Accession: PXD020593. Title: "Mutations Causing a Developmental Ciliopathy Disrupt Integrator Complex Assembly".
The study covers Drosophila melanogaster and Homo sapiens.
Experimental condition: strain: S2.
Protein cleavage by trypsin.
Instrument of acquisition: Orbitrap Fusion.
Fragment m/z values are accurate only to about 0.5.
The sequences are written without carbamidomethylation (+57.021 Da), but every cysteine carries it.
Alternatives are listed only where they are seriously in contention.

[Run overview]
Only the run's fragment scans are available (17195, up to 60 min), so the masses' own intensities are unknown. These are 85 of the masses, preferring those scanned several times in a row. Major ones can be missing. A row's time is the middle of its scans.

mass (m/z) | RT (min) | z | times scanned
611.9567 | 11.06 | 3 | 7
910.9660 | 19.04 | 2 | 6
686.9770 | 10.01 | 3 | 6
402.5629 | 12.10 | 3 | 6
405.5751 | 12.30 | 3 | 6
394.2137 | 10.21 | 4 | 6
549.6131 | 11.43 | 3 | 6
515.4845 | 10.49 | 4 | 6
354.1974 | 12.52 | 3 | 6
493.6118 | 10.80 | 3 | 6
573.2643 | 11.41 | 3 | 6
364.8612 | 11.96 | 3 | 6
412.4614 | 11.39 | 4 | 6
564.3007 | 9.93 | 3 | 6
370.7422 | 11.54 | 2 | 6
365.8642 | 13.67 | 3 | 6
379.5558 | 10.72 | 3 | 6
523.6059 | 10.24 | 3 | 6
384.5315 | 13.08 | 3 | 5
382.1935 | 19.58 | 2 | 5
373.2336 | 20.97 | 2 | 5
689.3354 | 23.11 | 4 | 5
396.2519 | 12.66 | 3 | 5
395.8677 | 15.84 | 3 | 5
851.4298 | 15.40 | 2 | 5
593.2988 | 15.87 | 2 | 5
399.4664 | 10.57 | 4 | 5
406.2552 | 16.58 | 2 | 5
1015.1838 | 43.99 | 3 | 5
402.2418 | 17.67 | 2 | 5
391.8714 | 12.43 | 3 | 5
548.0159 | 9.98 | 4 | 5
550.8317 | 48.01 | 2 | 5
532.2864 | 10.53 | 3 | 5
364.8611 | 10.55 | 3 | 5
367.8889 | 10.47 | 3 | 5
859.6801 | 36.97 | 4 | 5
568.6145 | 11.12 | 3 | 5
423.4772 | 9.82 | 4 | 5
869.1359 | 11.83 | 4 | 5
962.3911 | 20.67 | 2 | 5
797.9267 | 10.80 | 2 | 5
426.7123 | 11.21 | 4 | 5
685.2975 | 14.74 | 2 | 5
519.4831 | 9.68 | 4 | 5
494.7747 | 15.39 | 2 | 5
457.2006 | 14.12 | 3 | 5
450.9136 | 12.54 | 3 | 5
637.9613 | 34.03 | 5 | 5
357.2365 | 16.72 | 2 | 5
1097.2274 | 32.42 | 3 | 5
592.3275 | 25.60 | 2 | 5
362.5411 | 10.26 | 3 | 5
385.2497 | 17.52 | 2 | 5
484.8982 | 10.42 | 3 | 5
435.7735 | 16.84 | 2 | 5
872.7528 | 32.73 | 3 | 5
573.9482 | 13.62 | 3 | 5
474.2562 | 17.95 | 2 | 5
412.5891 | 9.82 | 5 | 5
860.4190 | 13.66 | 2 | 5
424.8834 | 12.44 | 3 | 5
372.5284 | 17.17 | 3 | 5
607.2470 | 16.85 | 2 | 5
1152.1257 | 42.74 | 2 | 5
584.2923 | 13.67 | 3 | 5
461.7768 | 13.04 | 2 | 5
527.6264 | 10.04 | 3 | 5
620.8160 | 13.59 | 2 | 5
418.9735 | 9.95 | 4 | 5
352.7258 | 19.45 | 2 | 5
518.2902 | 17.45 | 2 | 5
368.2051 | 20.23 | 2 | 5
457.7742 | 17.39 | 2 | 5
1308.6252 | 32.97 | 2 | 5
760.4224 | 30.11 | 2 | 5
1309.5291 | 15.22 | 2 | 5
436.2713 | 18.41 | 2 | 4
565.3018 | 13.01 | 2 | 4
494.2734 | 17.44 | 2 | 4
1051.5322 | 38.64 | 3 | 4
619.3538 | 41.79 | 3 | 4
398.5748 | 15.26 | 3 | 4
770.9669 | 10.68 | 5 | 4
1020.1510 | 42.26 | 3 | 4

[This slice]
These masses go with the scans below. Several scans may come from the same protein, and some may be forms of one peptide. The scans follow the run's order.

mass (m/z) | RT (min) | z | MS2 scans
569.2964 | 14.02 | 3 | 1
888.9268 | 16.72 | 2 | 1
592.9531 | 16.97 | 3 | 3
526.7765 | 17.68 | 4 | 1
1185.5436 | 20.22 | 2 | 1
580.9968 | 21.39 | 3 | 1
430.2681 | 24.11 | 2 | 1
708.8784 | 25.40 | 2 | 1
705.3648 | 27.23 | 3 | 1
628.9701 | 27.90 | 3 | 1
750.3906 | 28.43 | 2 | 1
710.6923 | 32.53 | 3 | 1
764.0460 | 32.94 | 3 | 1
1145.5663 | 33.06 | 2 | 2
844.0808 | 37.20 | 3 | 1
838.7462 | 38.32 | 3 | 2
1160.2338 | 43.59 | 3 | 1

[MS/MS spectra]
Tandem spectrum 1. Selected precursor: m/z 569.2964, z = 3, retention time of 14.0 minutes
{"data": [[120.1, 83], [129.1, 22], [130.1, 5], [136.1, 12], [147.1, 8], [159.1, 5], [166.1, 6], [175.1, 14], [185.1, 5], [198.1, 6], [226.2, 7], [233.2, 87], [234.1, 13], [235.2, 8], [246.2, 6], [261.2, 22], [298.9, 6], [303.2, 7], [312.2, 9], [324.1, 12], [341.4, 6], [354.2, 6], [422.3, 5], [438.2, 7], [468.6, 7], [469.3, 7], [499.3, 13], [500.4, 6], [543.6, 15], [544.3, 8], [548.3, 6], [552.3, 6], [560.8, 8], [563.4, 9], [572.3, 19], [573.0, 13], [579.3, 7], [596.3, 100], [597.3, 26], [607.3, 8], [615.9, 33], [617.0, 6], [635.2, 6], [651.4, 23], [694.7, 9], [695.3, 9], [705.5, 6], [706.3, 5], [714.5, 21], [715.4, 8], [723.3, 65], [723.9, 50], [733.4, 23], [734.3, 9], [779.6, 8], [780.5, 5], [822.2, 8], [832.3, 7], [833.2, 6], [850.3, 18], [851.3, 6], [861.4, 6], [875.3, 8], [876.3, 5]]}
Hits:
* FLGSASGPQQHPPVQR (99%)
From: Rho GTPase-activating protein Graf (Graf, X2JDY8)
Peaks accounted for: 175.1 y(1) | 303.2 y(2) | 499.3 y(4) | 596.3 y(5) | 733.4 y(6) | 861.4 y(7) | 543.6 y(9)^2 | 572.3 y(10)^2 | 615.9 y(11)^2 | 651.4 y(12)^2 | 694.7 y(13)^2 | 723.3 y(14)^2 | 261.2 b(2) | 579.3 y(5)-17 | 714.5 y(14)-18^2 | 233.2 a(2) | 607.3 y(11)-17^2 or y(11)-18^2 | 120.1 imm(F) | 500.4 y(4) 13C | 597.3 y(5) 13C | 734.3 y(6) 13C

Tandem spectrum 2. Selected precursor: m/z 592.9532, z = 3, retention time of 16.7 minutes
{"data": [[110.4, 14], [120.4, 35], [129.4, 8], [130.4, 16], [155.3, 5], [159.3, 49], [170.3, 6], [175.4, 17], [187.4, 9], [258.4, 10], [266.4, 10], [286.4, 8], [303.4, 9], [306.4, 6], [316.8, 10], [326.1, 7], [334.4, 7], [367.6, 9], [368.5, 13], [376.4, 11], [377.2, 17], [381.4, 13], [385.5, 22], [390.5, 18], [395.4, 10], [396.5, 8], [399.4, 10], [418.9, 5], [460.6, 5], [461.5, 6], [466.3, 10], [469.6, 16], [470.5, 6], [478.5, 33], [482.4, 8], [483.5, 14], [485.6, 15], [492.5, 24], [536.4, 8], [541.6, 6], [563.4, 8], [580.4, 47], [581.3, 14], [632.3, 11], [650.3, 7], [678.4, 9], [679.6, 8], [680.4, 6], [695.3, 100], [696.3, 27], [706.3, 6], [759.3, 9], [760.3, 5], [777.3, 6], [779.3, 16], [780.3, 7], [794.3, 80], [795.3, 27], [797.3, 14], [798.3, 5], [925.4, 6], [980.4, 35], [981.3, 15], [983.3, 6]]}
Hits:
* HKEPGTFWVDNYQR (99%)
From: Exosome complex component RRP40 (Rrp40, Q8IPX7)
Peaks accounted for: 175.4 y(1) | 303.4 y(2) | 466.3 y(3) | 580.4 y(4) | 695.3 y(5) | 794.3 y(6) | 980.4 y(7) | 395.4 b(3) | 650.3 b(6) | 797.3 b(7) | 399.4 b(7)^2 | 983.3 b(8) | 678.4 y(5)-17 | 777.3 y(6)-17 | 377.2 b(3)-18 | 632.3 b(6)-18 | 483.5 b(8)-18^2 | 492.5 b(8)^2 or b(12)^3 | 120.4 imm(F) | 159.3 imm(W) | 581.3 y(4) 13C | 696.3 y(5) 13C | 795.3 y(6) 13C | 798.3 b(7) 13C | 981.3 y(7) 13C

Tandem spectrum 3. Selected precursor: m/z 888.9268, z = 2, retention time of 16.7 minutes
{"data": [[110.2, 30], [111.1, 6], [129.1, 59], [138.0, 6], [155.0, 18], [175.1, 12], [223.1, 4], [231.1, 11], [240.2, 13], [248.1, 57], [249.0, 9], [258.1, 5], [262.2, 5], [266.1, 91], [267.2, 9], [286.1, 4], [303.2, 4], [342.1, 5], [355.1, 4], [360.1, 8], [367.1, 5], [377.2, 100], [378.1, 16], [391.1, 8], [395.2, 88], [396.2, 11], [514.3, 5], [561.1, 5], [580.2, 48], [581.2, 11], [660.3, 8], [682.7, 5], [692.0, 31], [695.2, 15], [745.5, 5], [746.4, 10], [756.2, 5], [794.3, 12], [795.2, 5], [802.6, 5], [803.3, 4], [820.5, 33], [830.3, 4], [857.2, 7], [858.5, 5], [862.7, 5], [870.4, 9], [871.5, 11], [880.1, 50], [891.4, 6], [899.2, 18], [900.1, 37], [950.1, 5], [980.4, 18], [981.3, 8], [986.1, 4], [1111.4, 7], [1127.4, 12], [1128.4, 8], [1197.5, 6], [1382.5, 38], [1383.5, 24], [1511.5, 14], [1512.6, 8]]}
Same neutral mass as scan 2, at another charge and at about the same time. The peaks in common include that scan's b(3), y(1), y(2), y(4), y(5), y(6) and y(7).
Hits:
* HKEPGTFWVDNYQR (99%)
From: Exosome complex component RRP40 (Rrp40, Q8IPX7)
Peaks accounted for: 175.1 y(1) | 303.2 y(2) | 580.2 y(4) | 695.2 y(5) | 794.3 y(6) | 980.4 y(7) | 1127.4 y(8) | 1382.5 y(11) | 692.0 y(11)^2 | 1511.5 y(12) | 756.2 y(12)^2 | 820.5 y(13)^2 | 266.1 b(2) | 395.2 b(3) | 1197.5 b(10) | 286.1 y(2)-17 | 248.1 b(2)-18 | 377.2 b(3)-18 | 367.1 a(3) | 880.1 precursor-18^2 | 396.2 b(3) 13C | 581.2 y(4) 13C | 795.2 y(6) 13C | 981.3 y(7) 13C | 1128.4 y(8) 13C | 1383.5 y(11) 13C | 1512.6 y(12) 13C

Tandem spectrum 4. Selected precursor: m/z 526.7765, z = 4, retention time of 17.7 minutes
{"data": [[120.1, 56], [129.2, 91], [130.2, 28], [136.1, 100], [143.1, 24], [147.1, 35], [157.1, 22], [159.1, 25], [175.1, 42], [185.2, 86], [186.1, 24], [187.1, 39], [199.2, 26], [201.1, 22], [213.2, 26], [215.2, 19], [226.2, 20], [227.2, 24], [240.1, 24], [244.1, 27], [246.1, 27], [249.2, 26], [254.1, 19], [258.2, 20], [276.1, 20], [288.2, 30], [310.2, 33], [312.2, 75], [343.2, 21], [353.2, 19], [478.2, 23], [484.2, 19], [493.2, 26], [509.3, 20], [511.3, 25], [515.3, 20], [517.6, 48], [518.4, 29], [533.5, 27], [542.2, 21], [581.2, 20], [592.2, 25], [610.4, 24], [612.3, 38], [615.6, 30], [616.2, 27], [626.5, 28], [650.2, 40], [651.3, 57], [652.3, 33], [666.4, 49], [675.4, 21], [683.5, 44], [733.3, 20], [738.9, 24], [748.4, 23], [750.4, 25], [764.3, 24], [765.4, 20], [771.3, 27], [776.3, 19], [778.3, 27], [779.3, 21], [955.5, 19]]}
Hits:
* EKPGVVYTFQALSEKDHR (99%)
From: Rho GTPase-activating protein Graf (Graf, X2JDY8)
Peaks accounted for: 175.1 y(1) | 312.2 y(2) | 771.3 y(6) | 955.5 y(8) | 478.2 y(8)^2 | 542.2 y(9)^2 | 615.6 y(10)^2 | 666.4 y(11)^2 | 258.2 b(2) | 610.4 b(6) | 240.1 b(2)-18 | 493.2 b(5)-18 or y(12)-18^3 | 511.3 b(5) or b(9)^2 | 120.1 imm(F) | 136.1 imm(Y)

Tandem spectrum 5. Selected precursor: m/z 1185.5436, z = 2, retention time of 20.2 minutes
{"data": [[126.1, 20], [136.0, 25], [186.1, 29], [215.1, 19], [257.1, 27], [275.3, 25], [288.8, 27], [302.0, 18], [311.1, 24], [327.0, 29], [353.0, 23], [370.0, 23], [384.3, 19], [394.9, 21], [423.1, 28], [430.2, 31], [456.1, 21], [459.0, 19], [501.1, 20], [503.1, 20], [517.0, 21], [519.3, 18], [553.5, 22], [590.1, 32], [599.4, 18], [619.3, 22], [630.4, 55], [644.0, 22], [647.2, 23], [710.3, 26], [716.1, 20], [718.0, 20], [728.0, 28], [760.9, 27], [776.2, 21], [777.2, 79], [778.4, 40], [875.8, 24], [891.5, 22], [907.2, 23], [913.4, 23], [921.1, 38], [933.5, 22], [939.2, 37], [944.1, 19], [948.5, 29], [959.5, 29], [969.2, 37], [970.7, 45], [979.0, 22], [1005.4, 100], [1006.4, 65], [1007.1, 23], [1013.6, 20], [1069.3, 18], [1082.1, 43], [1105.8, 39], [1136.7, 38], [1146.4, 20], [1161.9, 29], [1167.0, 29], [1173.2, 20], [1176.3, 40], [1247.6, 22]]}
Hits:
* AASTGAMGSSSNTAGNPMFLNQQK (90%)
From: Rho GTPase-activating protein Graf (Graf, X2JDY8)
Peaks accounted for: 275.3 y(2) | 517.0 y(4) | 630.4 y(5) | 777.2 y(6) | 1005.4 y(8) | 1247.6 y(11) | 459.0 b(6) | 590.1 b(7) | 647.2 b(8) | 257.1 y(2)-18 | 370.0 b(5)-18 | 716.1 b(9)-18 | 619.3 a(8) | 778.4 y(6) 13C | 1006.4 y(8) 13C

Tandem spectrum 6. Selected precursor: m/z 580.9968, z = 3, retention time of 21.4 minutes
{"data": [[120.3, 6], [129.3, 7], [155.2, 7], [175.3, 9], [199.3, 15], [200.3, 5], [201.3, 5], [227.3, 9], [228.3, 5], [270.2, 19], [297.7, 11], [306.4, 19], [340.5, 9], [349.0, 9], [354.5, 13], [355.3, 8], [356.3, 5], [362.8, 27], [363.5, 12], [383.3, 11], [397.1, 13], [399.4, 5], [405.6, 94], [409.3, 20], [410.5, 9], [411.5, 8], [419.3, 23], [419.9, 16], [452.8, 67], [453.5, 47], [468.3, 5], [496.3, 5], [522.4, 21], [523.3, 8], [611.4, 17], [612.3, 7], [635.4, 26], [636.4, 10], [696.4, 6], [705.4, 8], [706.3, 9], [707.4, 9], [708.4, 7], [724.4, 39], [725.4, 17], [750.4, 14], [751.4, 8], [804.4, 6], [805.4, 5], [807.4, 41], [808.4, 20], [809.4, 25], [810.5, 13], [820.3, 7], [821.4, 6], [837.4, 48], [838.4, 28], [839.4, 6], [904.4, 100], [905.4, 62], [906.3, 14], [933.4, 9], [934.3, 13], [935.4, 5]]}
Hits:
* KNRPDLIPGDLIYAR (99%)
From: Exosome complex component RRP40 (Rrp40, Q8IPX7)
Peaks accounted for: 175.3 y(1) | 409.3 y(3) | 522.4 y(4) | 635.4 y(5) | 750.4 y(6) | 904.4 y(8) | 452.8 y(8)^2 | 399.4 b(3) | 611.4 b(5) | 724.4 b(6) | 362.8 b(6)^2 | 837.4 b(7) | 419.3 b(7)^2 | 934.3 b(8) | 706.3 b(6)-18 | 696.4 a(6) | 306.4 b(5)^2 or b(8)-18^3 | 807.4 y(7) or y(14)^2 | 523.3 y(4) 13C | 612.3 b(5) 13C | 636.4 y(5) 13C | 725.4 b(6) 13C | 751.4 y(6) 13C | 838.4 b(7) 13C | 905.4 y(8) 13C | 935.4 b(8) 13C

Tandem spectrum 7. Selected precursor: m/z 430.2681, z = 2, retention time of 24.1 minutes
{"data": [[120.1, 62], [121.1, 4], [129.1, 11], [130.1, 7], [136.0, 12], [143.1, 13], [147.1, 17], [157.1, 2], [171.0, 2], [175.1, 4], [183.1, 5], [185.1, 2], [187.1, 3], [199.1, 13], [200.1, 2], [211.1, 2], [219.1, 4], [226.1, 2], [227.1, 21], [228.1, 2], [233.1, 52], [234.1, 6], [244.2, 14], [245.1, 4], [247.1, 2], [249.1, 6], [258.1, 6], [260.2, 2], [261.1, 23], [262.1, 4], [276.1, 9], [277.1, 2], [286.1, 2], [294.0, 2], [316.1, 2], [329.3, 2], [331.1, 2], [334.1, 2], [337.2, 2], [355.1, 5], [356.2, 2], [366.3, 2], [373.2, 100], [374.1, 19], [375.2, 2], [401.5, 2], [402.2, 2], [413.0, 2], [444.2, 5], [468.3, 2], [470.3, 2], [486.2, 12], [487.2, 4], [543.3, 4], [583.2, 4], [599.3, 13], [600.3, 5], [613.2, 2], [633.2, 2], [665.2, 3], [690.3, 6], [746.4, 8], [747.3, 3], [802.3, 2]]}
Hits:
* LFLIPEK (99%)
From: LD02427p (CG5727, Q8MRD8)
Peaks accounted for: 147.1 y(1) | 276.1 y(2) | 373.2 y(3) | 486.2 y(4) | 599.3 y(5) | 746.4 y(6) | 261.1 b(2) | 374.1 b(3) | 129.1 y(1)-18 | 258.1 y(2)-18 | 355.1 y(3)-18 | 233.1 a(2) | 120.1 imm(F) | 375.2 b(3) 13C | 600.3 y(5) 13C | 747.3 y(6) 13C

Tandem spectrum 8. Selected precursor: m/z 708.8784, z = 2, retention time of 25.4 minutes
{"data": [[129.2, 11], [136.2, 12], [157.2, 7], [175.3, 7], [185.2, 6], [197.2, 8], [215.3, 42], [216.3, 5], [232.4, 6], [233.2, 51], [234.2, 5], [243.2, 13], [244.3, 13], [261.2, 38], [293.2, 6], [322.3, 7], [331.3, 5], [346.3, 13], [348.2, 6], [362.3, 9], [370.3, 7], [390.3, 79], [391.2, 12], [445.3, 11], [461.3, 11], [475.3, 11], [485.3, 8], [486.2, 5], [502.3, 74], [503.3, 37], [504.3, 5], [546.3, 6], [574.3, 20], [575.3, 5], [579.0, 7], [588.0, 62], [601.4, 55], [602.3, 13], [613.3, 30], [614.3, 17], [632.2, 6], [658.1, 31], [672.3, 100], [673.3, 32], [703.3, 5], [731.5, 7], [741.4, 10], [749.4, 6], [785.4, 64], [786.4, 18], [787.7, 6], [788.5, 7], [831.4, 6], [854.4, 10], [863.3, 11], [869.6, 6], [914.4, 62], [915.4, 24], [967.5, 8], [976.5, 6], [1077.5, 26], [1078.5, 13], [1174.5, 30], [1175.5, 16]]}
Hits:
* ELPYEIAVGVNGR (99%)
From: Exosome complex component RRP40 (Rrp40, Q8IPX7)
Peaks accounted for: 175.3 y(1) | 346.3 y(3) | 445.3 y(4) | 502.3 y(5) | 601.4 y(6) | 672.3 y(7) | 785.4 y(8) | 914.4 y(9) | 1077.5 y(10) | 1174.5 y(11) | 588.0 y(11)^2 | 243.2 b(2) | 632.2 b(5) | 322.3 b(3)-18 | 215.3 a(2) | 475.3 a(4) | 788.5 a(7) | 485.3 b(4)-18 or y(5)-17 | 136.2 imm(Y) | 602.3 y(6) 13C | 673.3 y(7) 13C | 786.4 y(8) 13C | 1078.5 y(10) 13C | 1175.5 y(11) 13C

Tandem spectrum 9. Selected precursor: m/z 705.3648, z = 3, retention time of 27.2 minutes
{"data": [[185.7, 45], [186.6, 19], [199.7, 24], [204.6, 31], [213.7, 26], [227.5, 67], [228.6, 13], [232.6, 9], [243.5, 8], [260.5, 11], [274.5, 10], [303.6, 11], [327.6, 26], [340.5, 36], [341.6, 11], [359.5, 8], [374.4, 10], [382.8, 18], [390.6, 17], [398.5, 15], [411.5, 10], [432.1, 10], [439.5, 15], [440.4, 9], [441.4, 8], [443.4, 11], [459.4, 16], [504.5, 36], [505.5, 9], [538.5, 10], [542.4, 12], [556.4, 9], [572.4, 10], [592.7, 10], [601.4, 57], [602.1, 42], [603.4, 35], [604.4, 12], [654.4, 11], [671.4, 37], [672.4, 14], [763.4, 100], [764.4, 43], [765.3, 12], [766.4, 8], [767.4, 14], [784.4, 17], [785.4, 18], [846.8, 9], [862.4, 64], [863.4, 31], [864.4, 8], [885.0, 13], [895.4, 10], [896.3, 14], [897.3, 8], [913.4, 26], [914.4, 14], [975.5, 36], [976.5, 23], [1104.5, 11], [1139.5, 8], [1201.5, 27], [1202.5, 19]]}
Hits:
* VLNASADIEPELVCVNSVGK (99%)
From: Exosome complex component RRP40 (Rrp40, Q8IPX7)
Peaks accounted for: 504.5 y(5) | 603.4 y(6) | 763.4 y(7) | 862.4 y(8) | 975.5 y(9) | 1104.5 y(10) | 1201.5 y(11) | 601.4 y(11)^2 | 556.4 b(6) | 671.4 b(7) | 784.4 b(8) | 913.4 b(9) | 1139.5 b(11) | 654.4 b(7)-17 | 767.4 b(8)-17 | 895.4 b(9)-18 | 505.5 y(5) 13C | 604.4 y(6) 13C | 672.4 b(7) 13C | 764.4 y(7) 13C | 863.4 y(8) 13C | 914.4 b(9) 13C | 976.5 y(9) 13C | 1202.5 y(11) 13C

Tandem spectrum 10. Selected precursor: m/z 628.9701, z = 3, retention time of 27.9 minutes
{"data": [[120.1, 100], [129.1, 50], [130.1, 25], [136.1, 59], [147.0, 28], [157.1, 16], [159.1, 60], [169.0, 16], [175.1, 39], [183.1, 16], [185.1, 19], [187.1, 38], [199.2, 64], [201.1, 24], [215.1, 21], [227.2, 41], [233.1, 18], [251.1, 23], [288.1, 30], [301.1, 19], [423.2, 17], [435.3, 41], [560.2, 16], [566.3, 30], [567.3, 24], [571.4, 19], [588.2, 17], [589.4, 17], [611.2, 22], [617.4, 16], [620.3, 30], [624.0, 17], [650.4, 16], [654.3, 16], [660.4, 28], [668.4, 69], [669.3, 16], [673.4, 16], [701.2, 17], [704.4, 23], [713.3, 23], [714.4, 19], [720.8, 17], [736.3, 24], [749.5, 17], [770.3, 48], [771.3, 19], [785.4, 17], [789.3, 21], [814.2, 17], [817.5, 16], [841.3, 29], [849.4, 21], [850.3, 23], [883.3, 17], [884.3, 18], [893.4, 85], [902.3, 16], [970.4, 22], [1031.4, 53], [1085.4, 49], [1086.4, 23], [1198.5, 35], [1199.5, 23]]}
Hits:
* VSEAYHLDEAGFMFIR (99%)
From: Rho GTPase-activating protein Graf (Graf, X2JDY8)
Peaks accounted for: 175.1 y(1) | 288.1 y(2) | 435.3 y(3) | 566.3 y(4) | 713.3 y(5) | 770.3 y(6) | 841.3 y(7) | 970.4 y(8) | 1085.4 y(9) | 1198.5 y(10) | 668.4 y(11)^2 | 785.4 y(13)^2 | 850.3 y(14)^2 | 893.4 y(15)^2 | 187.1 b(2) | 660.4 b(12)^2 | 157.1 y(1)-18 | 884.3 y(15)-18^2 | 169.0 b(2)-18 | 159.1 a(2) | 120.1 imm(F) | 136.1 imm(Y) | 771.3 y(6) 13C | 1086.4 y(9) 13C | 1199.5 y(10) 13C

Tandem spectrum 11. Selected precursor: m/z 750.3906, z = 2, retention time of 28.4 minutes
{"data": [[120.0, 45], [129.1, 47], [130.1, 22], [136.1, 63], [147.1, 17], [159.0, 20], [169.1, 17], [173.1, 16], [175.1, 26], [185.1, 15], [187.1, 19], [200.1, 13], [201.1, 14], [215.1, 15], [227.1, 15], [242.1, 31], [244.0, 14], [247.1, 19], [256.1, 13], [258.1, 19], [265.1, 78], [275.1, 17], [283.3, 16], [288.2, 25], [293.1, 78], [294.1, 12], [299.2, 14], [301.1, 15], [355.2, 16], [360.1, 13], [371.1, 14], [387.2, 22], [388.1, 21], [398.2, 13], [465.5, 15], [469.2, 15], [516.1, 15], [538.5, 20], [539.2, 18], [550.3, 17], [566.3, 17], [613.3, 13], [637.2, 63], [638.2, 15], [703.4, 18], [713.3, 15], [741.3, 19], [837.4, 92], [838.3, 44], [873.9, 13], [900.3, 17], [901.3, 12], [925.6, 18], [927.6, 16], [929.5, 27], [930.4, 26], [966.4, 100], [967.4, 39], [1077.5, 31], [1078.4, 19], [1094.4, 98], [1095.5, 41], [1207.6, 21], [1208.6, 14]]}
Hits:
* EYIQESLSYVLR (99%)
From: Rho GTPase-activating protein Graf (Graf, X2JDY8)
Peaks accounted for: 175.1 y(1) | 288.2 y(2) | 387.2 y(3) | 550.3 y(4) | 637.2 y(5) | 837.4 y(7) | 966.4 y(8) | 1094.4 y(9) | 1207.6 y(10) | 293.1 b(2) | 1077.5 y(9)-17 | 275.1 b(2)-18 | 516.1 b(4)-18 | 265.1 a(2) | 741.3 precursor-18^2 | 136.1 imm(Y) | 638.2 y(5) 13C | 838.3 y(7) 13C | 967.4 y(8) 13C | 1078.4 y(9)-17 13C | 1095.5 y(9) 13C | 1208.6 y(10) 13C

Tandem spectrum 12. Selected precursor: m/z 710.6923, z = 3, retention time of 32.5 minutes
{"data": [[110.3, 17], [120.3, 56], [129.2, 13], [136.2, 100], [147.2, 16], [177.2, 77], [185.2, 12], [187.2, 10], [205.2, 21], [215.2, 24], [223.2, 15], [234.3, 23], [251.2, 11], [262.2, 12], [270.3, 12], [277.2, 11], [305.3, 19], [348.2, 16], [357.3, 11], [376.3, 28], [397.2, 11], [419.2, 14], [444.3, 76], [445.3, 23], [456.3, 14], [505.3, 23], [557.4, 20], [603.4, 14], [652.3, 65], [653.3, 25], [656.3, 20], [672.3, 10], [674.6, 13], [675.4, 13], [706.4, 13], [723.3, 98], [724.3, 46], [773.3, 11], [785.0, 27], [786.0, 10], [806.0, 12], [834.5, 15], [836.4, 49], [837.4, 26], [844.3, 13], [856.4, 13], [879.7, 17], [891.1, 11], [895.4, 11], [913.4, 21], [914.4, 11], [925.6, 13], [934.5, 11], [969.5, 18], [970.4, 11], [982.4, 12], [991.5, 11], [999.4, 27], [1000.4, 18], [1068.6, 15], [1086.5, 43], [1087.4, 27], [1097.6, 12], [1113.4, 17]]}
Hits:
* VDIGATDTASISYLAFEAASK (99%)
From: Exosome complex component RRP40 (Rrp40, Q8IPX7)
Peaks accounted for: 147.2 y(1) | 234.3 y(2) | 305.3 y(3) | 376.3 y(4) | 505.3 y(5) | 652.3 y(6) | 723.3 y(7) | 836.4 y(8) | 999.4 y(9) | 1086.5 y(10) | 215.2 b(2) | 456.3 b(5) | 557.4 b(6) | 672.3 b(7) | 773.3 b(8) | 844.3 b(9) | 706.4 y(7)-17 | 913.4 b(18)^2 or b(10)-18 | 120.3 imm(F) | 136.2 imm(Y) | 653.3 y(6) 13C | 724.3 y(7) 13C | 837.4 y(8) 13C | 1000.4 y(9) 13C | 1087.4 y(10) 13C

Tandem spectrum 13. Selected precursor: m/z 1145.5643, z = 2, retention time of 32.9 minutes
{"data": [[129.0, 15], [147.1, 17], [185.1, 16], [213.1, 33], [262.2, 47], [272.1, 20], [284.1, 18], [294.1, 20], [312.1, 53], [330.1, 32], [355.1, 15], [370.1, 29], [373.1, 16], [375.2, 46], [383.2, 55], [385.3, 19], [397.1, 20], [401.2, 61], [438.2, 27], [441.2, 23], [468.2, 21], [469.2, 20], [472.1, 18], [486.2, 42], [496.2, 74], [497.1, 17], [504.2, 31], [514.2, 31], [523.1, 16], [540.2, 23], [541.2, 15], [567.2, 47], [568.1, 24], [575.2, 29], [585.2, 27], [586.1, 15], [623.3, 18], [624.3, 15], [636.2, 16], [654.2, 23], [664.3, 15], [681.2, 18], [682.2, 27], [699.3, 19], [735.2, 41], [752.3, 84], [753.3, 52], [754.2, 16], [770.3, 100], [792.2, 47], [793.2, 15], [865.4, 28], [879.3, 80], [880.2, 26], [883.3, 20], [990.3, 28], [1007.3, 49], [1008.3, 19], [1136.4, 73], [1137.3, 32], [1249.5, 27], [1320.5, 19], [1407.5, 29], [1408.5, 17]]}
Hits:
* ETVALANAISALEQSGCAEIDK (99%)
From: Exosome complex component RRP40 (Rrp40, Q8IPX7)
Peaks accounted for: 147.1 y(1) | 262.2 y(2) | 375.2 y(3) | 504.2 y(4) | 575.2 y(5) | 735.2 y(6) | 792.2 y(7) | 879.3 y(8) | 1007.3 y(9) | 1136.4 y(10) | 1249.5 y(11) | 1320.5 y(12) | 1407.5 y(13) | 330.1 b(3) | 401.2 b(4) | 514.2 b(5) | 585.2 b(6) | 699.3 b(7) | 770.3 b(8) | 883.3 b(9) | 129.0 y(1)-18 | 990.3 y(9)-17 | 213.1 b(2)-18 | 312.1 b(3)-18 | 383.2 b(4)-18 | 496.2 b(5)-18 | 567.2 b(6)-18 | 681.2 b(7)-18 | 682.2 b(7)-17 | 752.3 b(8)-18 | 865.4 b(9)-18 | 373.1 a(4) | 486.2 a(5) | 497.1 b(5)-18 13C | 568.1 b(6)-18 13C | 753.3 b(8)-18 13C | 793.2 y(7) 13C | 880.2 y(8) 13C | 1008.3 y(9) 13C | 1137.3 y(10) 13C | 1408.5 y(13) 13C

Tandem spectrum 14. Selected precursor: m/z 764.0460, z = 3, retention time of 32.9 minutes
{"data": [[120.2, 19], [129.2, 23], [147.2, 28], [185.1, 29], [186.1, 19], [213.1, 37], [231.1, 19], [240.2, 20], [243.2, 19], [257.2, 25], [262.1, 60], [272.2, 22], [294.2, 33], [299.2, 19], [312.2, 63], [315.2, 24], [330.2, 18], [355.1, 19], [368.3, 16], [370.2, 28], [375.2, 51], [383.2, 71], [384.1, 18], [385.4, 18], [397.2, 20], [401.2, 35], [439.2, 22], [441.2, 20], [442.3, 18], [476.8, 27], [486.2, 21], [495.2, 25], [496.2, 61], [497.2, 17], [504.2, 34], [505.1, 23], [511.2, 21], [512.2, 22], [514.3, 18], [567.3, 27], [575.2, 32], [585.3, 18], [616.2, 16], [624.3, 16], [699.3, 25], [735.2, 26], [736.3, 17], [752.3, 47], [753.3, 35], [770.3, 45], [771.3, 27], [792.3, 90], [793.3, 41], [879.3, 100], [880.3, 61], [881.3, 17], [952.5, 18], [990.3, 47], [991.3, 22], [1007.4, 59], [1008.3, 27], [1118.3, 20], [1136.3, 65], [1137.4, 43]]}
The same neutral mass as scan 13, in a different charge state and at about the same time. Shared peaks include scan 13's y(3), y(4), y(5), y(6), y(7), y(8), y(9) and y(10).
Hits:
* ETVALANAISALEQSGCAEIDK (99%)
From: Exosome complex component RRP40 (Rrp40, Q8IPX7)
Peaks accounted for: 147.2 y(1) | 262.1 y(2) | 375.2 y(3) | 504.2 y(4) | 575.2 y(5) | 735.2 y(6) | 368.3 y(6)^2 | 792.3 y(7) | 879.3 y(8) | 1007.4 y(9) | 1136.3 y(10) | 231.1 b(2) | 330.2 b(3) | 401.2 b(4) | 514.3 b(5) | 585.3 b(6) | 699.3 b(7) | 770.3 b(8) | 990.3 y(9)-17 | 616.2 y(11)-18^2 | 496.2 b(5)-18 | 567.3 b(6)-18 | 952.5 b(10)-18 | 512.2 b(11)-18^2 | 486.2 y(4)-18 or a(5) | 497.2 b(5)-18 13C | 771.3 b(8) 13C | 793.3 y(7) 13C | 880.3 y(8) 13C | 991.3 y(9)-17 13C | 1008.3 y(9) 13C | 1137.4 y(10) 13C

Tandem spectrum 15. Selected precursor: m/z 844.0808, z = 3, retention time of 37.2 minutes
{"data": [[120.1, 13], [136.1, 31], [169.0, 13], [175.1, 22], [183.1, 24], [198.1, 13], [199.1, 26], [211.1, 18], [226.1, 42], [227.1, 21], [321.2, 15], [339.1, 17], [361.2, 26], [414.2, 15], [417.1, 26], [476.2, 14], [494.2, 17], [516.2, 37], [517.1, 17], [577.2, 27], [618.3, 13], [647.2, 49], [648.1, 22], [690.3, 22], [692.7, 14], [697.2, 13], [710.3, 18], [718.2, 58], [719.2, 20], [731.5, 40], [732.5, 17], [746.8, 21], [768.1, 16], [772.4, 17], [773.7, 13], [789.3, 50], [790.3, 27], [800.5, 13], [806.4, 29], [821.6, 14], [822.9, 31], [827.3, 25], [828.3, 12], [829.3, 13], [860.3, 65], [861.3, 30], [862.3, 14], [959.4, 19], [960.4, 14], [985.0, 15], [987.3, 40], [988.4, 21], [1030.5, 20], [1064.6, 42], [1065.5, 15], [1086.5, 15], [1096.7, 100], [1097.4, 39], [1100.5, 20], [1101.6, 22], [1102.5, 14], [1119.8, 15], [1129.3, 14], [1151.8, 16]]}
Hits:
* LPQPNFQMLDM(+15.99)VICHLTDVSR (90%)
* LPQPNFQM(+15.99)LDMVICHLTDVSR (10%)
The doubt is over which residue is modified.
From: Rho GTPase-activating protein Graf (Graf, X2JDY8)
Peaks accounted for under the best match: 175.1 y(1) | 361.2 y(3) | 476.2 y(4) | 577.2 y(5) | 690.3 y(6) | 827.3 y(7) | 414.2 y(7)^2 | 987.3 y(8) | 494.2 y(8)^2 | 1100.5 y(9) | 731.5 y(12)^2 | 1096.7 y(18)^2 | 211.1 b(2) | 339.1 b(3) | 697.2 b(6) | 772.4 b(13)^2 | 321.2 b(3)-18 | 183.1 a(2) | 120.1 imm(F) | 828.3 y(7) 13C | 988.4 y(8) 13C

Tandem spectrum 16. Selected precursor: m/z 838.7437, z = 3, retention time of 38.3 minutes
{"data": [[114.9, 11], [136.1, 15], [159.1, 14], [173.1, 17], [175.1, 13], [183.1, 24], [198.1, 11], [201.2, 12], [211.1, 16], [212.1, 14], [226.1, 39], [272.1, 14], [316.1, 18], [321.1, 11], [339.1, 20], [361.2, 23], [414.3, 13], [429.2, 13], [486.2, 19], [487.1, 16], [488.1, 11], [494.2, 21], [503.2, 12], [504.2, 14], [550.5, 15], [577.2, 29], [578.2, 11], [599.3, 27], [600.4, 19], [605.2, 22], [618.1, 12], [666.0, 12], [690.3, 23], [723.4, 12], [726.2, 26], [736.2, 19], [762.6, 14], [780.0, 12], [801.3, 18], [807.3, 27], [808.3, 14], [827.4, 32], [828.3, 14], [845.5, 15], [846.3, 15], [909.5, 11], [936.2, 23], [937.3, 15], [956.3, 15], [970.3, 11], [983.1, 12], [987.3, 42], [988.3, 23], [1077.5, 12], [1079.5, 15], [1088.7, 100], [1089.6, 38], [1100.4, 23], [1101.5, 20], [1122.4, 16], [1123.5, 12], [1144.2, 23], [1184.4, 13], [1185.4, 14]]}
Relative to scan 15, this peptide measures about 16.01 Da lighter. Shared peaks include that scan's y(3), y(5), y(6), y(7), y(7)^2, y(8), y(8)^2 and y(9). Shifted by that mass, divided by the ion's charge: that scan's y(12)^2 to 723.4, y(18)^2 to 1088.7.
Hits:
* LPQPNFQMLDMVICHLTDVSR (90%)
From: Rho GTPase-activating protein Graf (Graf, X2JDY8)
Peaks accounted for: 175.1 y(1) | 361.2 y(3) | 577.2 y(5) | 690.3 y(6) | 827.4 y(7) | 414.3 y(7)^2 | 987.3 y(8) | 494.2 y(8)^2 | 1100.4 y(9) | 666.0 y(11)^2 | 723.4 y(12)^2 | 780.0 y(13)^2 | 845.5 y(14)^2 | 909.5 y(15)^2 | 983.1 y(16)^2 | 1088.7 y(18)^2 | 211.1 b(2) | 339.1 b(3) | 956.3 b(8) | 1184.4 b(10) | 1077.5 b(18)^2 | 321.1 b(3)-18 | 183.1 a(2) | 578.2 y(5) 13C | 828.3 y(7) 13C | 988.3 y(8) 13C | 1101.5 y(9) 13C

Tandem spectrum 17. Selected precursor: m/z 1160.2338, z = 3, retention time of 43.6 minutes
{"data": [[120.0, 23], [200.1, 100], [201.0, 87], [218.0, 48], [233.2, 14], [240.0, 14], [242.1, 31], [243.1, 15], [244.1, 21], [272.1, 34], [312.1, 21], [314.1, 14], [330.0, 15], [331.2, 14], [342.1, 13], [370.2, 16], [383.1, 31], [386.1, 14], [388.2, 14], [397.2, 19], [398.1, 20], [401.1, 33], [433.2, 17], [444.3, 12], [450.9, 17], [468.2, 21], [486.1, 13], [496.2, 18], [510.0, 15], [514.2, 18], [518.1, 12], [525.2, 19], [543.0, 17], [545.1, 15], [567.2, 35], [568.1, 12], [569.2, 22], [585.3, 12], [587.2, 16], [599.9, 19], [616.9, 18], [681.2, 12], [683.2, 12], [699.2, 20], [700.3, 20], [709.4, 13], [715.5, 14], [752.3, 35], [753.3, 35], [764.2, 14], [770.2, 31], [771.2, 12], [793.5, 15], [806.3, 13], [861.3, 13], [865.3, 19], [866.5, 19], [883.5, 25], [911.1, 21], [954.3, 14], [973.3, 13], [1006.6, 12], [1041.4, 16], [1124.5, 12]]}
Relative to scan 14, the neutral mass is about 1188.56 Da heavier. Shared peaks include that scan's b(3), b(4), b(5), b(6), b(7) and b(8).
Hits:
* ETVALANAISALEQSGCAEIDKICGNLGDFLQA (90%)
From: Exosome complex component RRP40 (Rrp40, Q8IPX7)
Peaks accounted for: 218.0 y(2) | 330.0 b(3) | 401.1 b(4) | 514.2 b(5) | 585.3 b(6) | 699.2 b(7) | 770.2 b(8) | 883.5 b(9) | 1041.4 b(11) | 200.1 y(2)-18 | 314.1 y(3)-17 | 312.1 b(3)-18 | 383.1 b(4)-18 | 496.2 b(5)-18 | 567.2 b(6)-18 | 681.2 b(7)-18 | 752.3 b(8)-18 | 753.3 b(8)-17 | 865.3 b(9)-18 | 120.0 imm(F) | 568.1 b(6)-18 13C | 771.2 b(8) 13C

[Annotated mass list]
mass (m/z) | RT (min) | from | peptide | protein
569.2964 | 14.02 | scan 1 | FLGSASGPQQHPPVQR | Graf
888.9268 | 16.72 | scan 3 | HKEPGTFWVDNYQR | Rrp40
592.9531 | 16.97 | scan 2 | HKEPGTFWVDNYQR | Rrp40
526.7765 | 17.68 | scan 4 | EKPGVVYTFQALSEKDHR | Graf
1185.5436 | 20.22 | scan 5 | AASTGAMGSSSNTAGNPMFLNQQK | Graf
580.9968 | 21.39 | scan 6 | KNRPDLIPGDLIYAR | Rrp40
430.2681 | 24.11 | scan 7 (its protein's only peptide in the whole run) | LFLIPEK | LD02427p (Q8MRD8) (rests on one peptide)
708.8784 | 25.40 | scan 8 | ELPYEIAVGVNGR | Rrp40
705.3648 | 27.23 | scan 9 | VLNASADIEPELVCVNSVGK | Rrp40
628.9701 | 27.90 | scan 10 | VSEAYHLDEAGFMFIR | Graf
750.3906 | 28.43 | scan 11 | EYIQESLSYVLR | Graf
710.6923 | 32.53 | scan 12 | VDIGATDTASISYLAFEAASK | Rrp40
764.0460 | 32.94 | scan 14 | ETVALANAISALEQSGCAEIDK | Rrp40
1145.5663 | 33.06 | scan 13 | ETVALANAISALEQSGCAEIDK | Rrp40
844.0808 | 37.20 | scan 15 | LPQPNFQMLDM(+15.99)VICHLTDVSR (site uncertain) | Graf
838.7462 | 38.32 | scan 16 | LPQPNFQMLDMVICHLTDVSR | Graf
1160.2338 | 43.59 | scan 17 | ETVALANAISALEQSGCAEIDKICGNLGDFLQA | Rrp40

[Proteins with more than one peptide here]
- Scans 1, 4, 5, 10, 11, 15 and 16: 6 peptides of Rho GTPase-activating protein Graf (Graf, X2JDY8). These scans cover residues 181-192, 360-377, 398-413, 517-537, 629-652 and 822-837 of its 1025 residues.
- Scans 2, 3, 6, 8, 9, 12, 13, 14 and 17: 7 peptides of Exosome complex component RRP40 (Rrp40, Q8IPX7). These scans cover residues 49-62, 86-141, 178-190 and 200-232 of its 232 residues.